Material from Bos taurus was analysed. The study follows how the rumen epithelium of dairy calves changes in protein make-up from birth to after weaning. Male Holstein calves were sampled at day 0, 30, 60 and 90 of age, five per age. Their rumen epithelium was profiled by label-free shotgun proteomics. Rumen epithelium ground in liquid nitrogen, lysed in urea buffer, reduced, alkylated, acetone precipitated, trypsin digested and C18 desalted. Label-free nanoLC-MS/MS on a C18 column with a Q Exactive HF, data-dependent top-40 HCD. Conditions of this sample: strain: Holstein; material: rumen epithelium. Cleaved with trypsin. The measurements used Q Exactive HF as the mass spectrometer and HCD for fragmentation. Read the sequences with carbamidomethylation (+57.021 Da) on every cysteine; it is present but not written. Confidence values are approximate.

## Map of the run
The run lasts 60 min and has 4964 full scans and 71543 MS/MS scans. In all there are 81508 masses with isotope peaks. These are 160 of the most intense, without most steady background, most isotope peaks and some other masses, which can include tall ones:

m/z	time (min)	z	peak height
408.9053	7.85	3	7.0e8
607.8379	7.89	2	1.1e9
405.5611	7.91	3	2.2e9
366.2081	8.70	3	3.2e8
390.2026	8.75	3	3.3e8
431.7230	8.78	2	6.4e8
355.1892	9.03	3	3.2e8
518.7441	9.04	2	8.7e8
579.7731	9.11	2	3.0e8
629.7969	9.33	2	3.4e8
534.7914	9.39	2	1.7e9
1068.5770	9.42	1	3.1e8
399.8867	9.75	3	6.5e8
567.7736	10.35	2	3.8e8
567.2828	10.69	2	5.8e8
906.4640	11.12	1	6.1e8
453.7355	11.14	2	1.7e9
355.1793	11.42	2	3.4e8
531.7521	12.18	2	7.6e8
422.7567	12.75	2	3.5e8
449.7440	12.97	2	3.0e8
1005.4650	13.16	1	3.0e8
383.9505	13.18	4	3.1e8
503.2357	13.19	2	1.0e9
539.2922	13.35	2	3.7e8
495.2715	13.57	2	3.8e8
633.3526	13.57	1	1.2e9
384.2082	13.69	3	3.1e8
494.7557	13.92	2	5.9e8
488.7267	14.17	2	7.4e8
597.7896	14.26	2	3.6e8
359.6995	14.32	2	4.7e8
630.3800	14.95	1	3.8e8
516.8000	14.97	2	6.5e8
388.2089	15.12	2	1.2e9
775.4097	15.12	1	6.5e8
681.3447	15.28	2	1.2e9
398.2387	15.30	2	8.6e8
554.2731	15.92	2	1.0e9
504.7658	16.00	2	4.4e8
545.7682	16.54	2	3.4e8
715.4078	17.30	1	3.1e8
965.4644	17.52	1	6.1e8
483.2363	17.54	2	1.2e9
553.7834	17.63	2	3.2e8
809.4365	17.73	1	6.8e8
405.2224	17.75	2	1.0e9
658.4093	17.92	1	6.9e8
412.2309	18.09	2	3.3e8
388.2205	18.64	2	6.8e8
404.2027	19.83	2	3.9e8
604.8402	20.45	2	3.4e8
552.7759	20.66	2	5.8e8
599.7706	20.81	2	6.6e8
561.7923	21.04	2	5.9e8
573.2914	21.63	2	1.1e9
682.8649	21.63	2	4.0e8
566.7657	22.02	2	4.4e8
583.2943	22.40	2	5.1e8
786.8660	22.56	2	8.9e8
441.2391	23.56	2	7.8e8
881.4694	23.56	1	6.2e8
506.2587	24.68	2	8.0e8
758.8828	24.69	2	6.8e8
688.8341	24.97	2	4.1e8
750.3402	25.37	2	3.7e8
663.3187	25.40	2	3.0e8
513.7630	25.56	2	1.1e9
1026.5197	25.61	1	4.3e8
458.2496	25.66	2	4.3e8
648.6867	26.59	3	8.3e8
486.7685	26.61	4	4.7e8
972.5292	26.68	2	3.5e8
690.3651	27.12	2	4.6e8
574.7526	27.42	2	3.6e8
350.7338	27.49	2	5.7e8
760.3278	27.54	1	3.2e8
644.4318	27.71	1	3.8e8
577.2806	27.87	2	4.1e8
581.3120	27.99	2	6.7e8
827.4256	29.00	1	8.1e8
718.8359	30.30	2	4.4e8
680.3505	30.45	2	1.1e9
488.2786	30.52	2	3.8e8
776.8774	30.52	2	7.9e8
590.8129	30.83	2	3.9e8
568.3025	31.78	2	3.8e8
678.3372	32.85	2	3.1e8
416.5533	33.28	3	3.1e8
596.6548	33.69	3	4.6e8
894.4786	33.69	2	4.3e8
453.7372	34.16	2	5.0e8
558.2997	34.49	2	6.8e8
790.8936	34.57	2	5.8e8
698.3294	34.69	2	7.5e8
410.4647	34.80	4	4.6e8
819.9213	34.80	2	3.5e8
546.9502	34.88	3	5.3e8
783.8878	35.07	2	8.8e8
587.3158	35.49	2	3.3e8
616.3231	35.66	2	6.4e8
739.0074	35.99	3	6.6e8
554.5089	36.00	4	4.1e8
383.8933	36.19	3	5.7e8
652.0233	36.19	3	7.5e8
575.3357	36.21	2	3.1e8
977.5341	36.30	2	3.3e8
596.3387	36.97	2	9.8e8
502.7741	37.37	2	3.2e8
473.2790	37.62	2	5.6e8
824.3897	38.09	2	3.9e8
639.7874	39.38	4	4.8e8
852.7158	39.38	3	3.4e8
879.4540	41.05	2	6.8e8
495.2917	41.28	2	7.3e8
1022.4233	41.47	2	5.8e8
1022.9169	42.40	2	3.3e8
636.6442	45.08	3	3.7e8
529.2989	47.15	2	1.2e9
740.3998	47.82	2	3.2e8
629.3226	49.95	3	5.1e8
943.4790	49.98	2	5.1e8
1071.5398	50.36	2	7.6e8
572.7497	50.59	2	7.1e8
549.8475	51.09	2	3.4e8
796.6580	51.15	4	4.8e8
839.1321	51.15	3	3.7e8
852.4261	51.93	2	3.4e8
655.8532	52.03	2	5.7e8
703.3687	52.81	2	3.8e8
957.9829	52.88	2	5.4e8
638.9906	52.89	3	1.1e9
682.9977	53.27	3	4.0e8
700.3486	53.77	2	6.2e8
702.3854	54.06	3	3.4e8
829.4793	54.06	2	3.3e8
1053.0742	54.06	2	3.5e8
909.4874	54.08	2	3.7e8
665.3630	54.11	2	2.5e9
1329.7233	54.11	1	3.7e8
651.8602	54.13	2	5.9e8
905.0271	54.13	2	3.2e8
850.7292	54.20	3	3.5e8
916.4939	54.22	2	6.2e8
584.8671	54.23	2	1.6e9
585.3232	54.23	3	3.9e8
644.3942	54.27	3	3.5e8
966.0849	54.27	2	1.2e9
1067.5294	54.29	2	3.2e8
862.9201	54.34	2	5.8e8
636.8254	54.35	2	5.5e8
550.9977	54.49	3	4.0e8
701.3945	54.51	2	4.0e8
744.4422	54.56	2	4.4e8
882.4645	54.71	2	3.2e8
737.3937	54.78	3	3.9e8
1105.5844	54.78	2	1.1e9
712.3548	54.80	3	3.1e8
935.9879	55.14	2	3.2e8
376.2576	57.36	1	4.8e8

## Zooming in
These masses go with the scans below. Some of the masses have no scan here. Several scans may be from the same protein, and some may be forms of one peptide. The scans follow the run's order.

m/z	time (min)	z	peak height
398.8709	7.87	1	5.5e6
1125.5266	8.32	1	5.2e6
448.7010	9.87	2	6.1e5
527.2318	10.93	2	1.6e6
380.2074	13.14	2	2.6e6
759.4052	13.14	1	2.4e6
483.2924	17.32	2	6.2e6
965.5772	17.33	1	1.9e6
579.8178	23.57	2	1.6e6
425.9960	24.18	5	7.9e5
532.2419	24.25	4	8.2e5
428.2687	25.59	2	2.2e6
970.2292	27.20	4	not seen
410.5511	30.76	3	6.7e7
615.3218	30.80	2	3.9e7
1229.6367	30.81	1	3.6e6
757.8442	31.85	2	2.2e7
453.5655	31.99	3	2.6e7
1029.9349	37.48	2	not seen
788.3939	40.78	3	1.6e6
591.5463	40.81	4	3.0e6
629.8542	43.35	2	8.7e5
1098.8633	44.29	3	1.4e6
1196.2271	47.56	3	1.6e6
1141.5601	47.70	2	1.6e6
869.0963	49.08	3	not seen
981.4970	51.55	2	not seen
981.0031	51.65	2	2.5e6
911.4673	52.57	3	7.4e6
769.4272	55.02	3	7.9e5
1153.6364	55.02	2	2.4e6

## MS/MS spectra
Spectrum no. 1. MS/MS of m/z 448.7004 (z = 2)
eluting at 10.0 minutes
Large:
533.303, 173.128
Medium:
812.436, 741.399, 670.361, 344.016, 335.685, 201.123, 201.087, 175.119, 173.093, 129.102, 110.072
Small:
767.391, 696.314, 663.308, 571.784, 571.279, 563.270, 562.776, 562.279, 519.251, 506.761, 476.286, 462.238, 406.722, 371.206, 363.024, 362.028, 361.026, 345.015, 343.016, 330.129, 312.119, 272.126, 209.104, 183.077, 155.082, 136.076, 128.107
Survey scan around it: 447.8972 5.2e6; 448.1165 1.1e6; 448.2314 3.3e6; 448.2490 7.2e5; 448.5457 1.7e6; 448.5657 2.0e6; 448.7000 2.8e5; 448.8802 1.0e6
Suggested sequence: AECYTPR
Estimated probability: 70%
Not ruled out: none
Source protein: Sodium/glucose cotransporter 1 (SLC5A1, F1MD24), if the peptide is right
Peak assignments: y1+ (175.119), y5+ (696.314), b2+ (201.087), y4-NH3+ (519.251), b2-H2O+ (183.077), a2+ (173.093), Imm-Y (136.076)

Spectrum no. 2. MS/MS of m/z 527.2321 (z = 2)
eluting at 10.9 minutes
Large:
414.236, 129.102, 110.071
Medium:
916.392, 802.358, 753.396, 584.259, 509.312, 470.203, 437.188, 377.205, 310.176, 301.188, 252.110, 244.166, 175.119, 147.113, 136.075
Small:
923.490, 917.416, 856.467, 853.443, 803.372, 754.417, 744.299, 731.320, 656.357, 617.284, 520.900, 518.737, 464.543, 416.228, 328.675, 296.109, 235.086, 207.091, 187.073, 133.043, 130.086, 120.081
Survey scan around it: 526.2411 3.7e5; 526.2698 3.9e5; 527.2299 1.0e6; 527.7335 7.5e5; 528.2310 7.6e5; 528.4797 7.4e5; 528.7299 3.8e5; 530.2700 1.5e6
Suggested sequence: HNANFCYK
Estimated probability: 99%
Not ruled out: none
Source protein: Sorbitol dehydrogenase (SORD, Q58D31)
Peak assignments: y1+ (147.113), y2+ (310.176), y3+ (470.203), y4+ (617.284), y5+ (731.320), y6+ (802.358), y7+ (916.392), b2+ (252.110), b4+ (437.188), b5+ (584.259), b6+ (744.299), y1-H2O+ (129.102), y1-NH3+ (130.086), b2-NH3+ (235.086), Imm-H (110.071), Imm-F (120.081), Imm-C(cam) (133.043), Imm-Y (136.075)

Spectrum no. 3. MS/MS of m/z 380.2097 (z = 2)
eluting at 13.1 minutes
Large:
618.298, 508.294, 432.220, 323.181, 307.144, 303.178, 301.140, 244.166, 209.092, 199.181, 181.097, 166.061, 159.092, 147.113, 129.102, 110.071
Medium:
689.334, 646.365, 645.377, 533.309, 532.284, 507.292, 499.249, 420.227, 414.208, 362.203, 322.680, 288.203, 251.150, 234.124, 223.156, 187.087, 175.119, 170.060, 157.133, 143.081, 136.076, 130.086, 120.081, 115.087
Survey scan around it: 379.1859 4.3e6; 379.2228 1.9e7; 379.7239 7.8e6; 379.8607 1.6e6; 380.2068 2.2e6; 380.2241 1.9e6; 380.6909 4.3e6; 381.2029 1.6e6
Suggested sequence: KGAAEAGR
Estimated probability: 90%
Not ruled out: none
Source protein: Zinc finger CCHC-type containing 3 (ZCCHC3, A1A4J3)
Peak assignments: y1+ (175.119), y3+ (303.178), y4+ (432.220), y4-H2O+ (414.208)

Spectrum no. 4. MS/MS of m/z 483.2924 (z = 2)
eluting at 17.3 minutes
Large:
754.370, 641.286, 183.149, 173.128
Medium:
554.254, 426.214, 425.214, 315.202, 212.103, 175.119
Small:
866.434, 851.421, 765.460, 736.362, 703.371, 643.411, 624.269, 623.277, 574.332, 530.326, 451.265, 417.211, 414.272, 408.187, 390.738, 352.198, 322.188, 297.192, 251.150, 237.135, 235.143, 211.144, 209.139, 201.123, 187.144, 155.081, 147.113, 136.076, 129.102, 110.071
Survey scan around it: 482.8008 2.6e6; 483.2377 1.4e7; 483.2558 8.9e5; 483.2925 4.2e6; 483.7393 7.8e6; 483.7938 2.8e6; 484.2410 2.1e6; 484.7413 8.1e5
Suggested sequence: TVTLHVPAK
Estimated probability: 99%
Not ruled out: none
Source protein: Desmocollin 2 (DSC2, A0A3Q1M6K2)
Peak assignments: y1+ (147.113), y3+ (315.202), y4+ (414.272), y7+ (765.460), b2+ (201.123), y1-H2O+ (129.102), y3-H2O+ (297.192), a2+ (173.128), Imm-H (110.071)
Probably mixed in: GGPLSESYR, 2+, precursor 483.24. Ions: y1+ (175.119), b3+ (212.103), y3+ (425.214), y4+ (554.254), y5+ (641.286), y6+ (754.370), y7+ (851.421)

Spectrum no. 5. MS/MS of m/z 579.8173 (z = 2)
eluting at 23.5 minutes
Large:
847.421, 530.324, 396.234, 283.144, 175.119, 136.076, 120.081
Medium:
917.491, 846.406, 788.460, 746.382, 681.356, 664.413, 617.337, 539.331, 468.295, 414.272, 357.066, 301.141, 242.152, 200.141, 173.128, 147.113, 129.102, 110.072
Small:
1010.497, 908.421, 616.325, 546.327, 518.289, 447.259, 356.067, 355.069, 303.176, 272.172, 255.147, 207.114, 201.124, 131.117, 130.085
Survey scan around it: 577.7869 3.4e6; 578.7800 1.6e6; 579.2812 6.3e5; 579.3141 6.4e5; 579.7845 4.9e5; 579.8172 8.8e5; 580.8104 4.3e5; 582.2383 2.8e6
Suggested sequence: LQEEIVNSVK
Estimated probability: 80%
Not ruled out: none
Source protein: Iron-sulfur clusters transporter ABCB7, mitochondrial (ABCB7, E1BPL3), if the peptide is right
Peak assignments: y1+ (147.113), y4+ (447.259), y5+ (546.327), y7+ (788.460), y8+ (917.491), b2+ (242.152), y1-H2O+ (129.102), y1-NH3+ (130.085)

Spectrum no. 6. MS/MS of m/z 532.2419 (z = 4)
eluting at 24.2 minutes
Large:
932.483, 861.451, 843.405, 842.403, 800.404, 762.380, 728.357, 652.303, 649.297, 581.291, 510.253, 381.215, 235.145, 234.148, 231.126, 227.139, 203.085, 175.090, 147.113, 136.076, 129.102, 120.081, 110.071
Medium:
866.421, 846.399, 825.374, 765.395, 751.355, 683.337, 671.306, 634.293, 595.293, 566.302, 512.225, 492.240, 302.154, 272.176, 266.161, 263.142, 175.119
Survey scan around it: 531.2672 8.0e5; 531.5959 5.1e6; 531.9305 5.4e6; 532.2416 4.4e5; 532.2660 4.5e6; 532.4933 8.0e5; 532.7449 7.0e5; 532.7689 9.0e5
Suggested sequence: MHSVGICGSDVHYWQHGR
Estimated probability: 90%
Not ruled out: none
Source protein: Sorbitol dehydrogenase (SORD, Q58D31)
Peak assignments: y1+ (175.119), y5+ (683.337), y6+ (846.399), y11++ (671.306), b5+ (512.225), Imm-H (110.071), Imm-Y (136.076)

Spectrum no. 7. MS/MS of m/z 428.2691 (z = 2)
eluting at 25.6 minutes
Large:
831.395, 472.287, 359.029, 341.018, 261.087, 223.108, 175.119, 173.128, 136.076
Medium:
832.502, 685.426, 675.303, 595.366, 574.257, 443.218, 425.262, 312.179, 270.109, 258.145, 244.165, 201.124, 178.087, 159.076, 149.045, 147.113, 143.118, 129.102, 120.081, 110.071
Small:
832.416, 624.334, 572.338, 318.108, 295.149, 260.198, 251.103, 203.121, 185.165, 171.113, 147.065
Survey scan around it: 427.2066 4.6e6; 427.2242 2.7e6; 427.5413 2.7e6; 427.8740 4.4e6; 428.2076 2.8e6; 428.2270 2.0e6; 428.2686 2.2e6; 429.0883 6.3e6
Suggested sequence: GLLQVTPK
Estimated probability: 85%
Not ruled out: none
Source protein: Solute carrier family 26 member 3 (SLC26A3, F1N207)
Peak assignments: y1+ (147.113), y2+ (244.165), y5+ (572.338), y6+ (685.426), b2+ (171.113), y1-H2O+ (129.102), a2+ (143.118)

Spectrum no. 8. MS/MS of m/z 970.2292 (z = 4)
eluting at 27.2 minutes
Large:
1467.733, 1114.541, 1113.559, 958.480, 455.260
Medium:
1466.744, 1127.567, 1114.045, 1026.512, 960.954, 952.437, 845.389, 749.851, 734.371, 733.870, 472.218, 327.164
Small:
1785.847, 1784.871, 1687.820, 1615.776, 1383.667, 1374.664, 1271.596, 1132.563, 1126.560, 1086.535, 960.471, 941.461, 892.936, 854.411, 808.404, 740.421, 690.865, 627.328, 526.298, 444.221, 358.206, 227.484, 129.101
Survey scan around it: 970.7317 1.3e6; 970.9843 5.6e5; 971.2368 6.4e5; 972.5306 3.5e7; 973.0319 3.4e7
Suggested sequence: KPSSQTSELPSETSGVAKPEEGPPTGSVSGNDITAPPNK
Estimated probability: 90%
Not ruled out: none
Source protein: Microtubule-associated protein 4 (MAP4, P36225)
Peak assignments: y3+ (358.206), y4+ (455.260), y5+ (526.298), y7+ (740.421), y10+ (1026.512), y11+ (1113.559), b8+ (845.389), b9+ (958.480), b12+ (1271.596), b16+ (1615.776), b16++ (808.404), b22++ (1114.045), y1-H2O+ (129.101), b9-NH3+ (941.461), b15-H2O++ (749.851), b28-NH3++ (1374.664), b22++ isotope (1114.541)

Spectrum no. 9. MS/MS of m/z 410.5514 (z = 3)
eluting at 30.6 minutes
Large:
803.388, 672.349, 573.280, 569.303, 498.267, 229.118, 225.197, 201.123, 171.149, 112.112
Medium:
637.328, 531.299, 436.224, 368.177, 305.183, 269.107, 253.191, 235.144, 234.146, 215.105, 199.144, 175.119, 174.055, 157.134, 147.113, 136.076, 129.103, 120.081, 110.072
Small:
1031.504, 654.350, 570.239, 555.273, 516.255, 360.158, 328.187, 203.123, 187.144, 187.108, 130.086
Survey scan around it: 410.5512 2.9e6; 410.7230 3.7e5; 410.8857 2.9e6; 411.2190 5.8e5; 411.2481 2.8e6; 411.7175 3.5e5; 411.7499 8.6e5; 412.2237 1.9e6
Suggested sequence: VVDLMVHMASK
Estimated probability: 99%
Not ruled out: none
Source protein: Glyceraldehyde-3-phosphate dehydrogenase (GAPDH, P10096)
Peak assignments: y1+ (147.113), y2+ (234.146), y3+ (305.183), y4+ (436.224), y5+ (573.280), y6+ (672.349), y7+ (803.388), y9+ (1031.504), y9++ (516.255), b2+ (199.144), y1-H2O+ (129.103), y1-NH3+ (130.086), y5-H2O+ (555.273), a2+ (171.149), internal-VDL (328.187), internal-DLM (360.158), internal-MVH (368.177), Imm-H (110.072)

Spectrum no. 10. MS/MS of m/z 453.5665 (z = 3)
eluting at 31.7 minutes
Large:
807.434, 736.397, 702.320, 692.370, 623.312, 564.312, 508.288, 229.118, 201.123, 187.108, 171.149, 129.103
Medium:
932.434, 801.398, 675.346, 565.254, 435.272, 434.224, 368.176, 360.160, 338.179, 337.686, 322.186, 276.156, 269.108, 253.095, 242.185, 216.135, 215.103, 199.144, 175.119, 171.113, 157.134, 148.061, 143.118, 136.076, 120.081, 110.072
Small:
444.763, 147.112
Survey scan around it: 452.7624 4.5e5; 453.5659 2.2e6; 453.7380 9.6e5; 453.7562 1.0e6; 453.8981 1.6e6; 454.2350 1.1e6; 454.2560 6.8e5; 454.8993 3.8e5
Against scan 9, the neutral mass is about 129.05 Da heavier. The peaks in common include that scan's b2+. Shifted by that mass: scan 9's y1+ to 276.156 (y2+ here), y3+ to 434.224 (y4+ here), y5+ to 702.320 (y6+ here), y6+ to 801.398 (y7+ here), y7+ to 932.434 (y8+ here).
Suggested sequence: VVDLMVHMASKE
Estimated probability: 99%
Not ruled out: none
Source protein: Glyceraldehyde-3-phosphate dehydrogenase (GAPDH, P10096)
Peak assignments: y1+ (148.061), y2+ (276.156), y4+ (434.224), y6+ (702.320), y7+ (801.398), y8+ (932.434), b2+ (199.144), a2+ (171.149), internal-DLM (360.160), internal-MVH (368.176), Imm-H (110.072)

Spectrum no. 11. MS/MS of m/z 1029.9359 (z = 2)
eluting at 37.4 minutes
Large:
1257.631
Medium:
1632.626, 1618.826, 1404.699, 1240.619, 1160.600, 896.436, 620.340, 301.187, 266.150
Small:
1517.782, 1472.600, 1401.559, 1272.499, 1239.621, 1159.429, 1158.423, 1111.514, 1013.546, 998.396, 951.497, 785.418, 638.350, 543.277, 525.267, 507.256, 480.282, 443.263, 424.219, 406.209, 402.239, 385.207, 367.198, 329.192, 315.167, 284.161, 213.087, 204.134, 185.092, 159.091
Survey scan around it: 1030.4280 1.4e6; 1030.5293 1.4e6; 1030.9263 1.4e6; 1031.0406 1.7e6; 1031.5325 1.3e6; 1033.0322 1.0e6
Suggested sequence: GTVGICAELCSGDYSCPGR
Estimated probability: 60%
Not ruled out: none
Source protein: Extracellular proteinase inhibitor (WFDC18, A0ABI0NXJ8), if the peptide is right
Peak assignments: y3+ (329.192), y9+ (998.396), y10+ (1158.423), b4+ (315.167), y10+ isotope (1159.429)

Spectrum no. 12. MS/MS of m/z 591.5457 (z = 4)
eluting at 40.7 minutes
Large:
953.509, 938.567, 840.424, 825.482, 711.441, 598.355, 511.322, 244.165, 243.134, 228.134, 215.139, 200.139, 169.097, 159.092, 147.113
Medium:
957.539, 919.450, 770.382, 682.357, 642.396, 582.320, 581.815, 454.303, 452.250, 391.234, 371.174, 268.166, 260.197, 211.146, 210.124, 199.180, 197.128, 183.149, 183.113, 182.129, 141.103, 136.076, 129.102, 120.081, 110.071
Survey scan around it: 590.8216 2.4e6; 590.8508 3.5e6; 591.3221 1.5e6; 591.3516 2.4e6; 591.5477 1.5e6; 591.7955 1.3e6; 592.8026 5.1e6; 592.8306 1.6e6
Suggested sequence: PAVPLCWSEGHFTHGNDVVLK
Estimated probability: 85%
Not ruled out: none
Source protein: V-set and immunoglobulin domain containing 8 (VSIG8, A0AAA9T246)
Peak assignments: y1+ (147.113), y2+ (260.197), y14++ (770.382), b2+ (169.097), b3+ (268.166), y1-H2O+ (129.102), a2+ (141.103), Imm-H (110.071), Imm-F (120.081), Imm-W (159.092)

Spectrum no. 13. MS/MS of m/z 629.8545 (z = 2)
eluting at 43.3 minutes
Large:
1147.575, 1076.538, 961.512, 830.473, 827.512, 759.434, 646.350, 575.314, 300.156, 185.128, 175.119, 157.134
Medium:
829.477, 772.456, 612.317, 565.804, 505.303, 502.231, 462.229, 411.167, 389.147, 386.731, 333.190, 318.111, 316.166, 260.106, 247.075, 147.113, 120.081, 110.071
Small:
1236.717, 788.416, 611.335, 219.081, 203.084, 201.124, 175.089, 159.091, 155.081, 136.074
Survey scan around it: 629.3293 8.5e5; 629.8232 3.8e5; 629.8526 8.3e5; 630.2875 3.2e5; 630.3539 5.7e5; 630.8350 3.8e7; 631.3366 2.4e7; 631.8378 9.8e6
Suggested sequence: MAGATPVFVPLR
Estimated probability: 90%
Not ruled out: none
Source protein: Kynurenine--oxoglutarate transaminase 3 (KYAT3, Q0P5G4)
Peak assignments: y1+ (175.119), y7+ (827.512), b2+ (203.084), b3+ (260.106), a2+ (175.089), Imm-F (120.081)
Probably mixed in: LADMALALESAR, 2+, precursor 630.83. Ions: b2+ (185.128), b3+ (300.156), y3+ (333.190), y4+ (462.229), b5+ (502.231), y5+ (575.314), y6+ (646.350), y7+ (759.434), y8+ (830.473), y9+ (961.512), y10+ (1076.538), y11+ (1147.575)

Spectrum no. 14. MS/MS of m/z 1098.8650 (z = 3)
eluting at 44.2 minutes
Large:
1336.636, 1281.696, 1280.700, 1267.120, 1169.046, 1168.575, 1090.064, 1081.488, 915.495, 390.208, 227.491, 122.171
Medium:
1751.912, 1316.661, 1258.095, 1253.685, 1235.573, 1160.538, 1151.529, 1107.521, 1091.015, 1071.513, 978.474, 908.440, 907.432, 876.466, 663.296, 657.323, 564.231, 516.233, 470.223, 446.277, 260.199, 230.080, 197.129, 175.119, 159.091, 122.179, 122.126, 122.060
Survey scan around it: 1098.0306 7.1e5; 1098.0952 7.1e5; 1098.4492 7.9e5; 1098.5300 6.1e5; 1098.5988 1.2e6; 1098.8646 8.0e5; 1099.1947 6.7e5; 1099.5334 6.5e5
Suggested sequence: FSEAEVVPVPVKDMETAQ[+0.9840]TQEATSEDSQLK
Estimated probability: 75%
Not ruled out: none
Source protein: Microtubule-associated protein 4 (MAP4, P36225), if the peptide is right
Peak assignments: y2+ (260.199), y8+ (907.432), y9+ (978.474), y10+ (1107.521), y11+ (1235.573), y12+ (1336.636), y21++ (1169.046), y23++ (1267.120), y24++ (1316.661), b5+ (564.231), b6+ (663.296), y21-NH3++ (1160.538), y23-H2O++ (1258.095), y8+ isotope (908.440)

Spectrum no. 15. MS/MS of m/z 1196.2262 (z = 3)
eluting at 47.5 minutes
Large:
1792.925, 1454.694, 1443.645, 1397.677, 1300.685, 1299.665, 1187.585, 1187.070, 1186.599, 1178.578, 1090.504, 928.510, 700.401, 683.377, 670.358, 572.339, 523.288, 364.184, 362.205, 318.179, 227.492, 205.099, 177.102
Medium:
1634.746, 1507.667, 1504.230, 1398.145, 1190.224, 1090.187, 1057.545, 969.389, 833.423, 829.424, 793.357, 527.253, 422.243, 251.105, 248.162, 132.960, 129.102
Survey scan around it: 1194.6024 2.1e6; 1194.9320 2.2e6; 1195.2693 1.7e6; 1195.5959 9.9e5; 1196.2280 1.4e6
Suggested sequence: GFICTVDGFKDSDEELDN[+0.9840]DKIEELDQPINTK at M+1
Estimated probability: 85%
Not ruled out: none
Source protein: Solute carrier family 26 member 3 (SLC26A3, F1N207)
Peak assignments: y2+ (248.162), y3+ (362.205), y5+ (572.339), y6+ (700.401), y8+ (928.510), y9+ (1057.545), y10+ (1186.599), y11+ (1299.665), y14++ (829.424), y28++ (1634.746), b2+ (205.099), b3+ (318.179), b7+ (793.357), b25++ (1443.645), b26++ (1507.667), y1-H2O+ (129.102), y6-NH3+ (683.377), a2+ (177.102), precursor-NH3+++ (1190.224)

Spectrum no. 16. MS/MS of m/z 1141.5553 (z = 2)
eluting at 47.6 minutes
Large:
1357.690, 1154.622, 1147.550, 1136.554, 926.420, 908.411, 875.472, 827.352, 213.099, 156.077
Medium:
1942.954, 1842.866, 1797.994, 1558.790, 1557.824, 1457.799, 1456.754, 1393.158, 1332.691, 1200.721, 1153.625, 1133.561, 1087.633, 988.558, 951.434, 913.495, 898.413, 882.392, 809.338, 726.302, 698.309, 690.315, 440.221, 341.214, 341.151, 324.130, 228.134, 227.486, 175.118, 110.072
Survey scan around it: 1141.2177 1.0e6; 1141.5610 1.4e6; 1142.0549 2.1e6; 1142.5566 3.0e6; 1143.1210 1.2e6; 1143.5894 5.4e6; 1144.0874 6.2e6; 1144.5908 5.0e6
Suggested sequence: unknown

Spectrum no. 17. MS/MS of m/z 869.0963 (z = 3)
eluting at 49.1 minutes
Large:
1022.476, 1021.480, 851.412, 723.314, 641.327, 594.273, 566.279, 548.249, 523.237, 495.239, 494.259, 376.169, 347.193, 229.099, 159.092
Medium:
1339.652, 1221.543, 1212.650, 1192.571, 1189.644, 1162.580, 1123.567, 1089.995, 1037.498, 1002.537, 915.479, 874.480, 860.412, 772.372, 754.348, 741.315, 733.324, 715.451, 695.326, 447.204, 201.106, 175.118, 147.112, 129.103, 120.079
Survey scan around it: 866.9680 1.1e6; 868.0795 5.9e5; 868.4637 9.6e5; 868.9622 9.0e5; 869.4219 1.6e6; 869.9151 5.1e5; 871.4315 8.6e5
Suggested sequence: LLKPECALDESWCQEELSVAVK at M+1
Estimated probability: 60%
Not ruled out: none
Source protein: Stalled ribosome sensor GCN1 (GCN1, A0A3Q1N191), if the peptide is right
Peak assignments: y1+ (147.112), y8+ (874.480), y9+ (1002.537), y10+ (1162.580), y1-H2O+ (129.103), Imm-W (159.092)

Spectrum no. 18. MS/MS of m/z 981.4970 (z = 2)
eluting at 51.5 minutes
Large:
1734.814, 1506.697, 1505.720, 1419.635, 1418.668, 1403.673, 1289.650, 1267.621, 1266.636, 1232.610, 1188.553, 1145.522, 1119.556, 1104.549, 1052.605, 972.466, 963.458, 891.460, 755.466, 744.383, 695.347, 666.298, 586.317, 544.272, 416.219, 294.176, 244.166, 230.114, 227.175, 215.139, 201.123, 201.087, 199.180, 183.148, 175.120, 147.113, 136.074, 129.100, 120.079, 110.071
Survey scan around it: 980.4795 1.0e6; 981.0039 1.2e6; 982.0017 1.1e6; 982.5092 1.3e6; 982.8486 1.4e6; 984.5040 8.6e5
Suggested sequence: IISAASEGGANVFTVSYFK at M+1
Estimated probability: 75%
Not ruled out: none
Source protein: Aspartate--tRNA ligase, cytoplasmic (DARS1, Q3SYZ4), if the peptide is right
Peak assignments: y1+ (147.113), y2+ (294.176), y4+ (544.272), y6+ (744.383), y7+ (891.460), y9+ (1104.549), y11+ (1232.610), y12+ (1289.650), y13+ (1418.668), y14+ (1505.720), y17+ (1734.814), b2+ (227.175), y1-H2O+ (129.100), a2+ (199.180), precursor-NH3++ (972.466), internal-SAA (230.114), Imm-F (120.079), Imm-Y (136.074)

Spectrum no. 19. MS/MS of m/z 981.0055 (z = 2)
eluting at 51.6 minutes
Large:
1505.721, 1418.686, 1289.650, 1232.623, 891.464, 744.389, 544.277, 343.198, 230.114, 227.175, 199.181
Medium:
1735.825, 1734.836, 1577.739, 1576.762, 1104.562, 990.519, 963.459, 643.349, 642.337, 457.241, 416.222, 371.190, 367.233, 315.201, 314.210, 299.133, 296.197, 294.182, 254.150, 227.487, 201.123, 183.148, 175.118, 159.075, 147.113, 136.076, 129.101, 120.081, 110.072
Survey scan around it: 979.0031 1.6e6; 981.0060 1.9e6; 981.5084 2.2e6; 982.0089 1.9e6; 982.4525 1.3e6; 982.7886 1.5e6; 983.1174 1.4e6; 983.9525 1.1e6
Suggested sequence: IISAASEGGANVFTVSYFK
Estimated probability: 99%
Not ruled out: none
Source protein: Aspartate--tRNA ligase, cytoplasmic (DARS1, Q3SYZ4)
Peak assignments: y1+ (147.113), y2+ (294.182), y3+ (457.241), y4+ (544.277), y5+ (643.349), y6+ (744.389), y7+ (891.464), y8+ (990.519), y9+ (1104.562), y11+ (1232.623), y12+ (1289.650), y13+ (1418.686), y14+ (1505.721), y15+ (1576.762), y17+ (1734.836), b2+ (227.175), b3+ (314.210), y1-H2O+ (129.101), b3-H2O+ (296.197), b4-H2O+ (367.233), a2+ (199.181), internal-SA (159.075), internal-IS (201.123), internal-SAA (230.114), internal-ISAA (343.198), Imm-F (120.081), Imm-Y (136.076), y17+ isotope (1735.825)

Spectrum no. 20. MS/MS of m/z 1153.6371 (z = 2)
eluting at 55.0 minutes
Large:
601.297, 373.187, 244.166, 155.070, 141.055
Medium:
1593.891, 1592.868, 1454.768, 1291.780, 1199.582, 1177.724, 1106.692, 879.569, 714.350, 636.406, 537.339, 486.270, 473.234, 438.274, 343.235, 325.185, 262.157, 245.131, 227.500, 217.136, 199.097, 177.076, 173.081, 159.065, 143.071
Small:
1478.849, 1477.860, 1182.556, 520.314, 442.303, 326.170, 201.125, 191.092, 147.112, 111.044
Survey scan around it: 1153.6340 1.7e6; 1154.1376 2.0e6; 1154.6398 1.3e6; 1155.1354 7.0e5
Suggested sequence: DLPFQIDWNANLPLNIVVPK
Estimated probability: 99%
Not ruled out: none
Source protein: Solute carrier family 26 member 3 (SLC26A3, F1N207)
Peak assignments: y1+ (147.112), y2+ (244.166), y3+ (343.235), y4+ (442.303), y8+ (879.569), y10+ (1106.692), y11+ (1177.724), y12+ (1291.780), y13+ (1477.860), y14+ (1592.868), b3+ (326.170), b4+ (473.234), b5+ (601.297), b10-H2O+ (1182.556), a2+ (201.125), internal-NLP (325.185), internal-PFQ (373.187), internal-NLPL (438.274), internal-LPFQ (486.270), internal-PLNIV (537.339), internal-PLNIVV (636.406)

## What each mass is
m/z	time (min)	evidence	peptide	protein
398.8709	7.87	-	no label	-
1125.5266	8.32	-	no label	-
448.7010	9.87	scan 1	AECYTPR (uncertain)	SLC5A1, if the peptide is right
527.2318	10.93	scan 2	HNANFCYK	SORD
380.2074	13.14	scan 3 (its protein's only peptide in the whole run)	KGAAEAGR	ZCCHC3 (rests on one peptide)
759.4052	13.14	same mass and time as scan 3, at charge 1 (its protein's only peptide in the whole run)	KGAAEAGR	ZCCHC3 (rests on one peptide)
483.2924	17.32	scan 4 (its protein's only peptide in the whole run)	TVTLHVPAK	DSC2 (rests on one peptide)
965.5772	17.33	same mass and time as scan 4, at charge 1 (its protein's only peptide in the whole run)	TVTLHVPAK	DSC2 (rests on one peptide)
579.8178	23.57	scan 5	LQEEIVNSVK (uncertain)	ABCB7, if the peptide is right
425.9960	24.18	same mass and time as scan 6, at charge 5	MHSVGICGSDVHYWQHGR	SORD
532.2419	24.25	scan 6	MHSVGICGSDVHYWQHGR	SORD
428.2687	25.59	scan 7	GLLQVTPK	SLC26A3
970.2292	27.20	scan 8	KPSSQTSELPSETSGVAKPEEGPPTGSVSGNDITAPPNK	MAP4
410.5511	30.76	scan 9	VVDLMVHMASK	GAPDH
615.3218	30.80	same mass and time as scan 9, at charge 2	VVDLMVHMASK	GAPDH
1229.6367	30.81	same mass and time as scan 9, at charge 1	VVDLMVHMASK	GAPDH
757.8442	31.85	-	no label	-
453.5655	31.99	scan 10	VVDLMVHMASKE	GAPDH
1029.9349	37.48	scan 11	GTVGICAELCSGDYSCPGR (uncertain)	WFDC18, if the peptide is right
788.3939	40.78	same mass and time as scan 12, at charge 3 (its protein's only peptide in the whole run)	PAVPLCWSEGHFTHGNDVVLK	VSIG8 (rests on one peptide)
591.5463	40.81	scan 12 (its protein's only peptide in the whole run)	PAVPLCWSEGHFTHGNDVVLK	VSIG8 (rests on one peptide)
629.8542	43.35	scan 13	MAGATPVFVPLR	KYAT3
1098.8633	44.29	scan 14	FSEAEVVPVPVKDMETAQ[+0.9840]TQEATSEDSQLK (uncertain)	MAP4, if the peptide is right
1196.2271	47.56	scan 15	GFICTVDGFKDSDEELDN[+0.9840]DKIEELDQPINTK at M+1	SLC26A3
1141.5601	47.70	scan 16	no label	-
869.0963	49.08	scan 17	LLKPECALDESWCQEELSVAVK at M+1 (uncertain)	GCN1, if the peptide is right
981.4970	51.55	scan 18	IISAASEGGANVFTVSYFK at M+1 (uncertain)	DARS1, if the peptide is right
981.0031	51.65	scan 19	IISAASEGGANVFTVSYFK	DARS1
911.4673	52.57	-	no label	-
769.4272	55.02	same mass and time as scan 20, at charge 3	DLPFQIDWNANLPLNIVVPK	SLC26A3
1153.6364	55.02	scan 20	DLPFQIDWNANLPLNIVVPK	SLC26A3

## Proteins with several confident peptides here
- Scans 2 and 6: 2 peptides of Sorbitol dehydrogenase (SORD, Q58D31). These scans cover residues 38-55 and 134-141 of its 356 residues.
- Scans 7, 15 and 20: 3 peptides of Solute carrier family 26 member 3 (SLC26A3, F1N207). These scans cover residues 580-638 of its 760 residues.
- Scans 9 and 10: 2 peptides of Glyceraldehyde-3-phosphate dehydrogenase (GAPDH, P10096). These scans cover residues 322-333 of its 333 residues.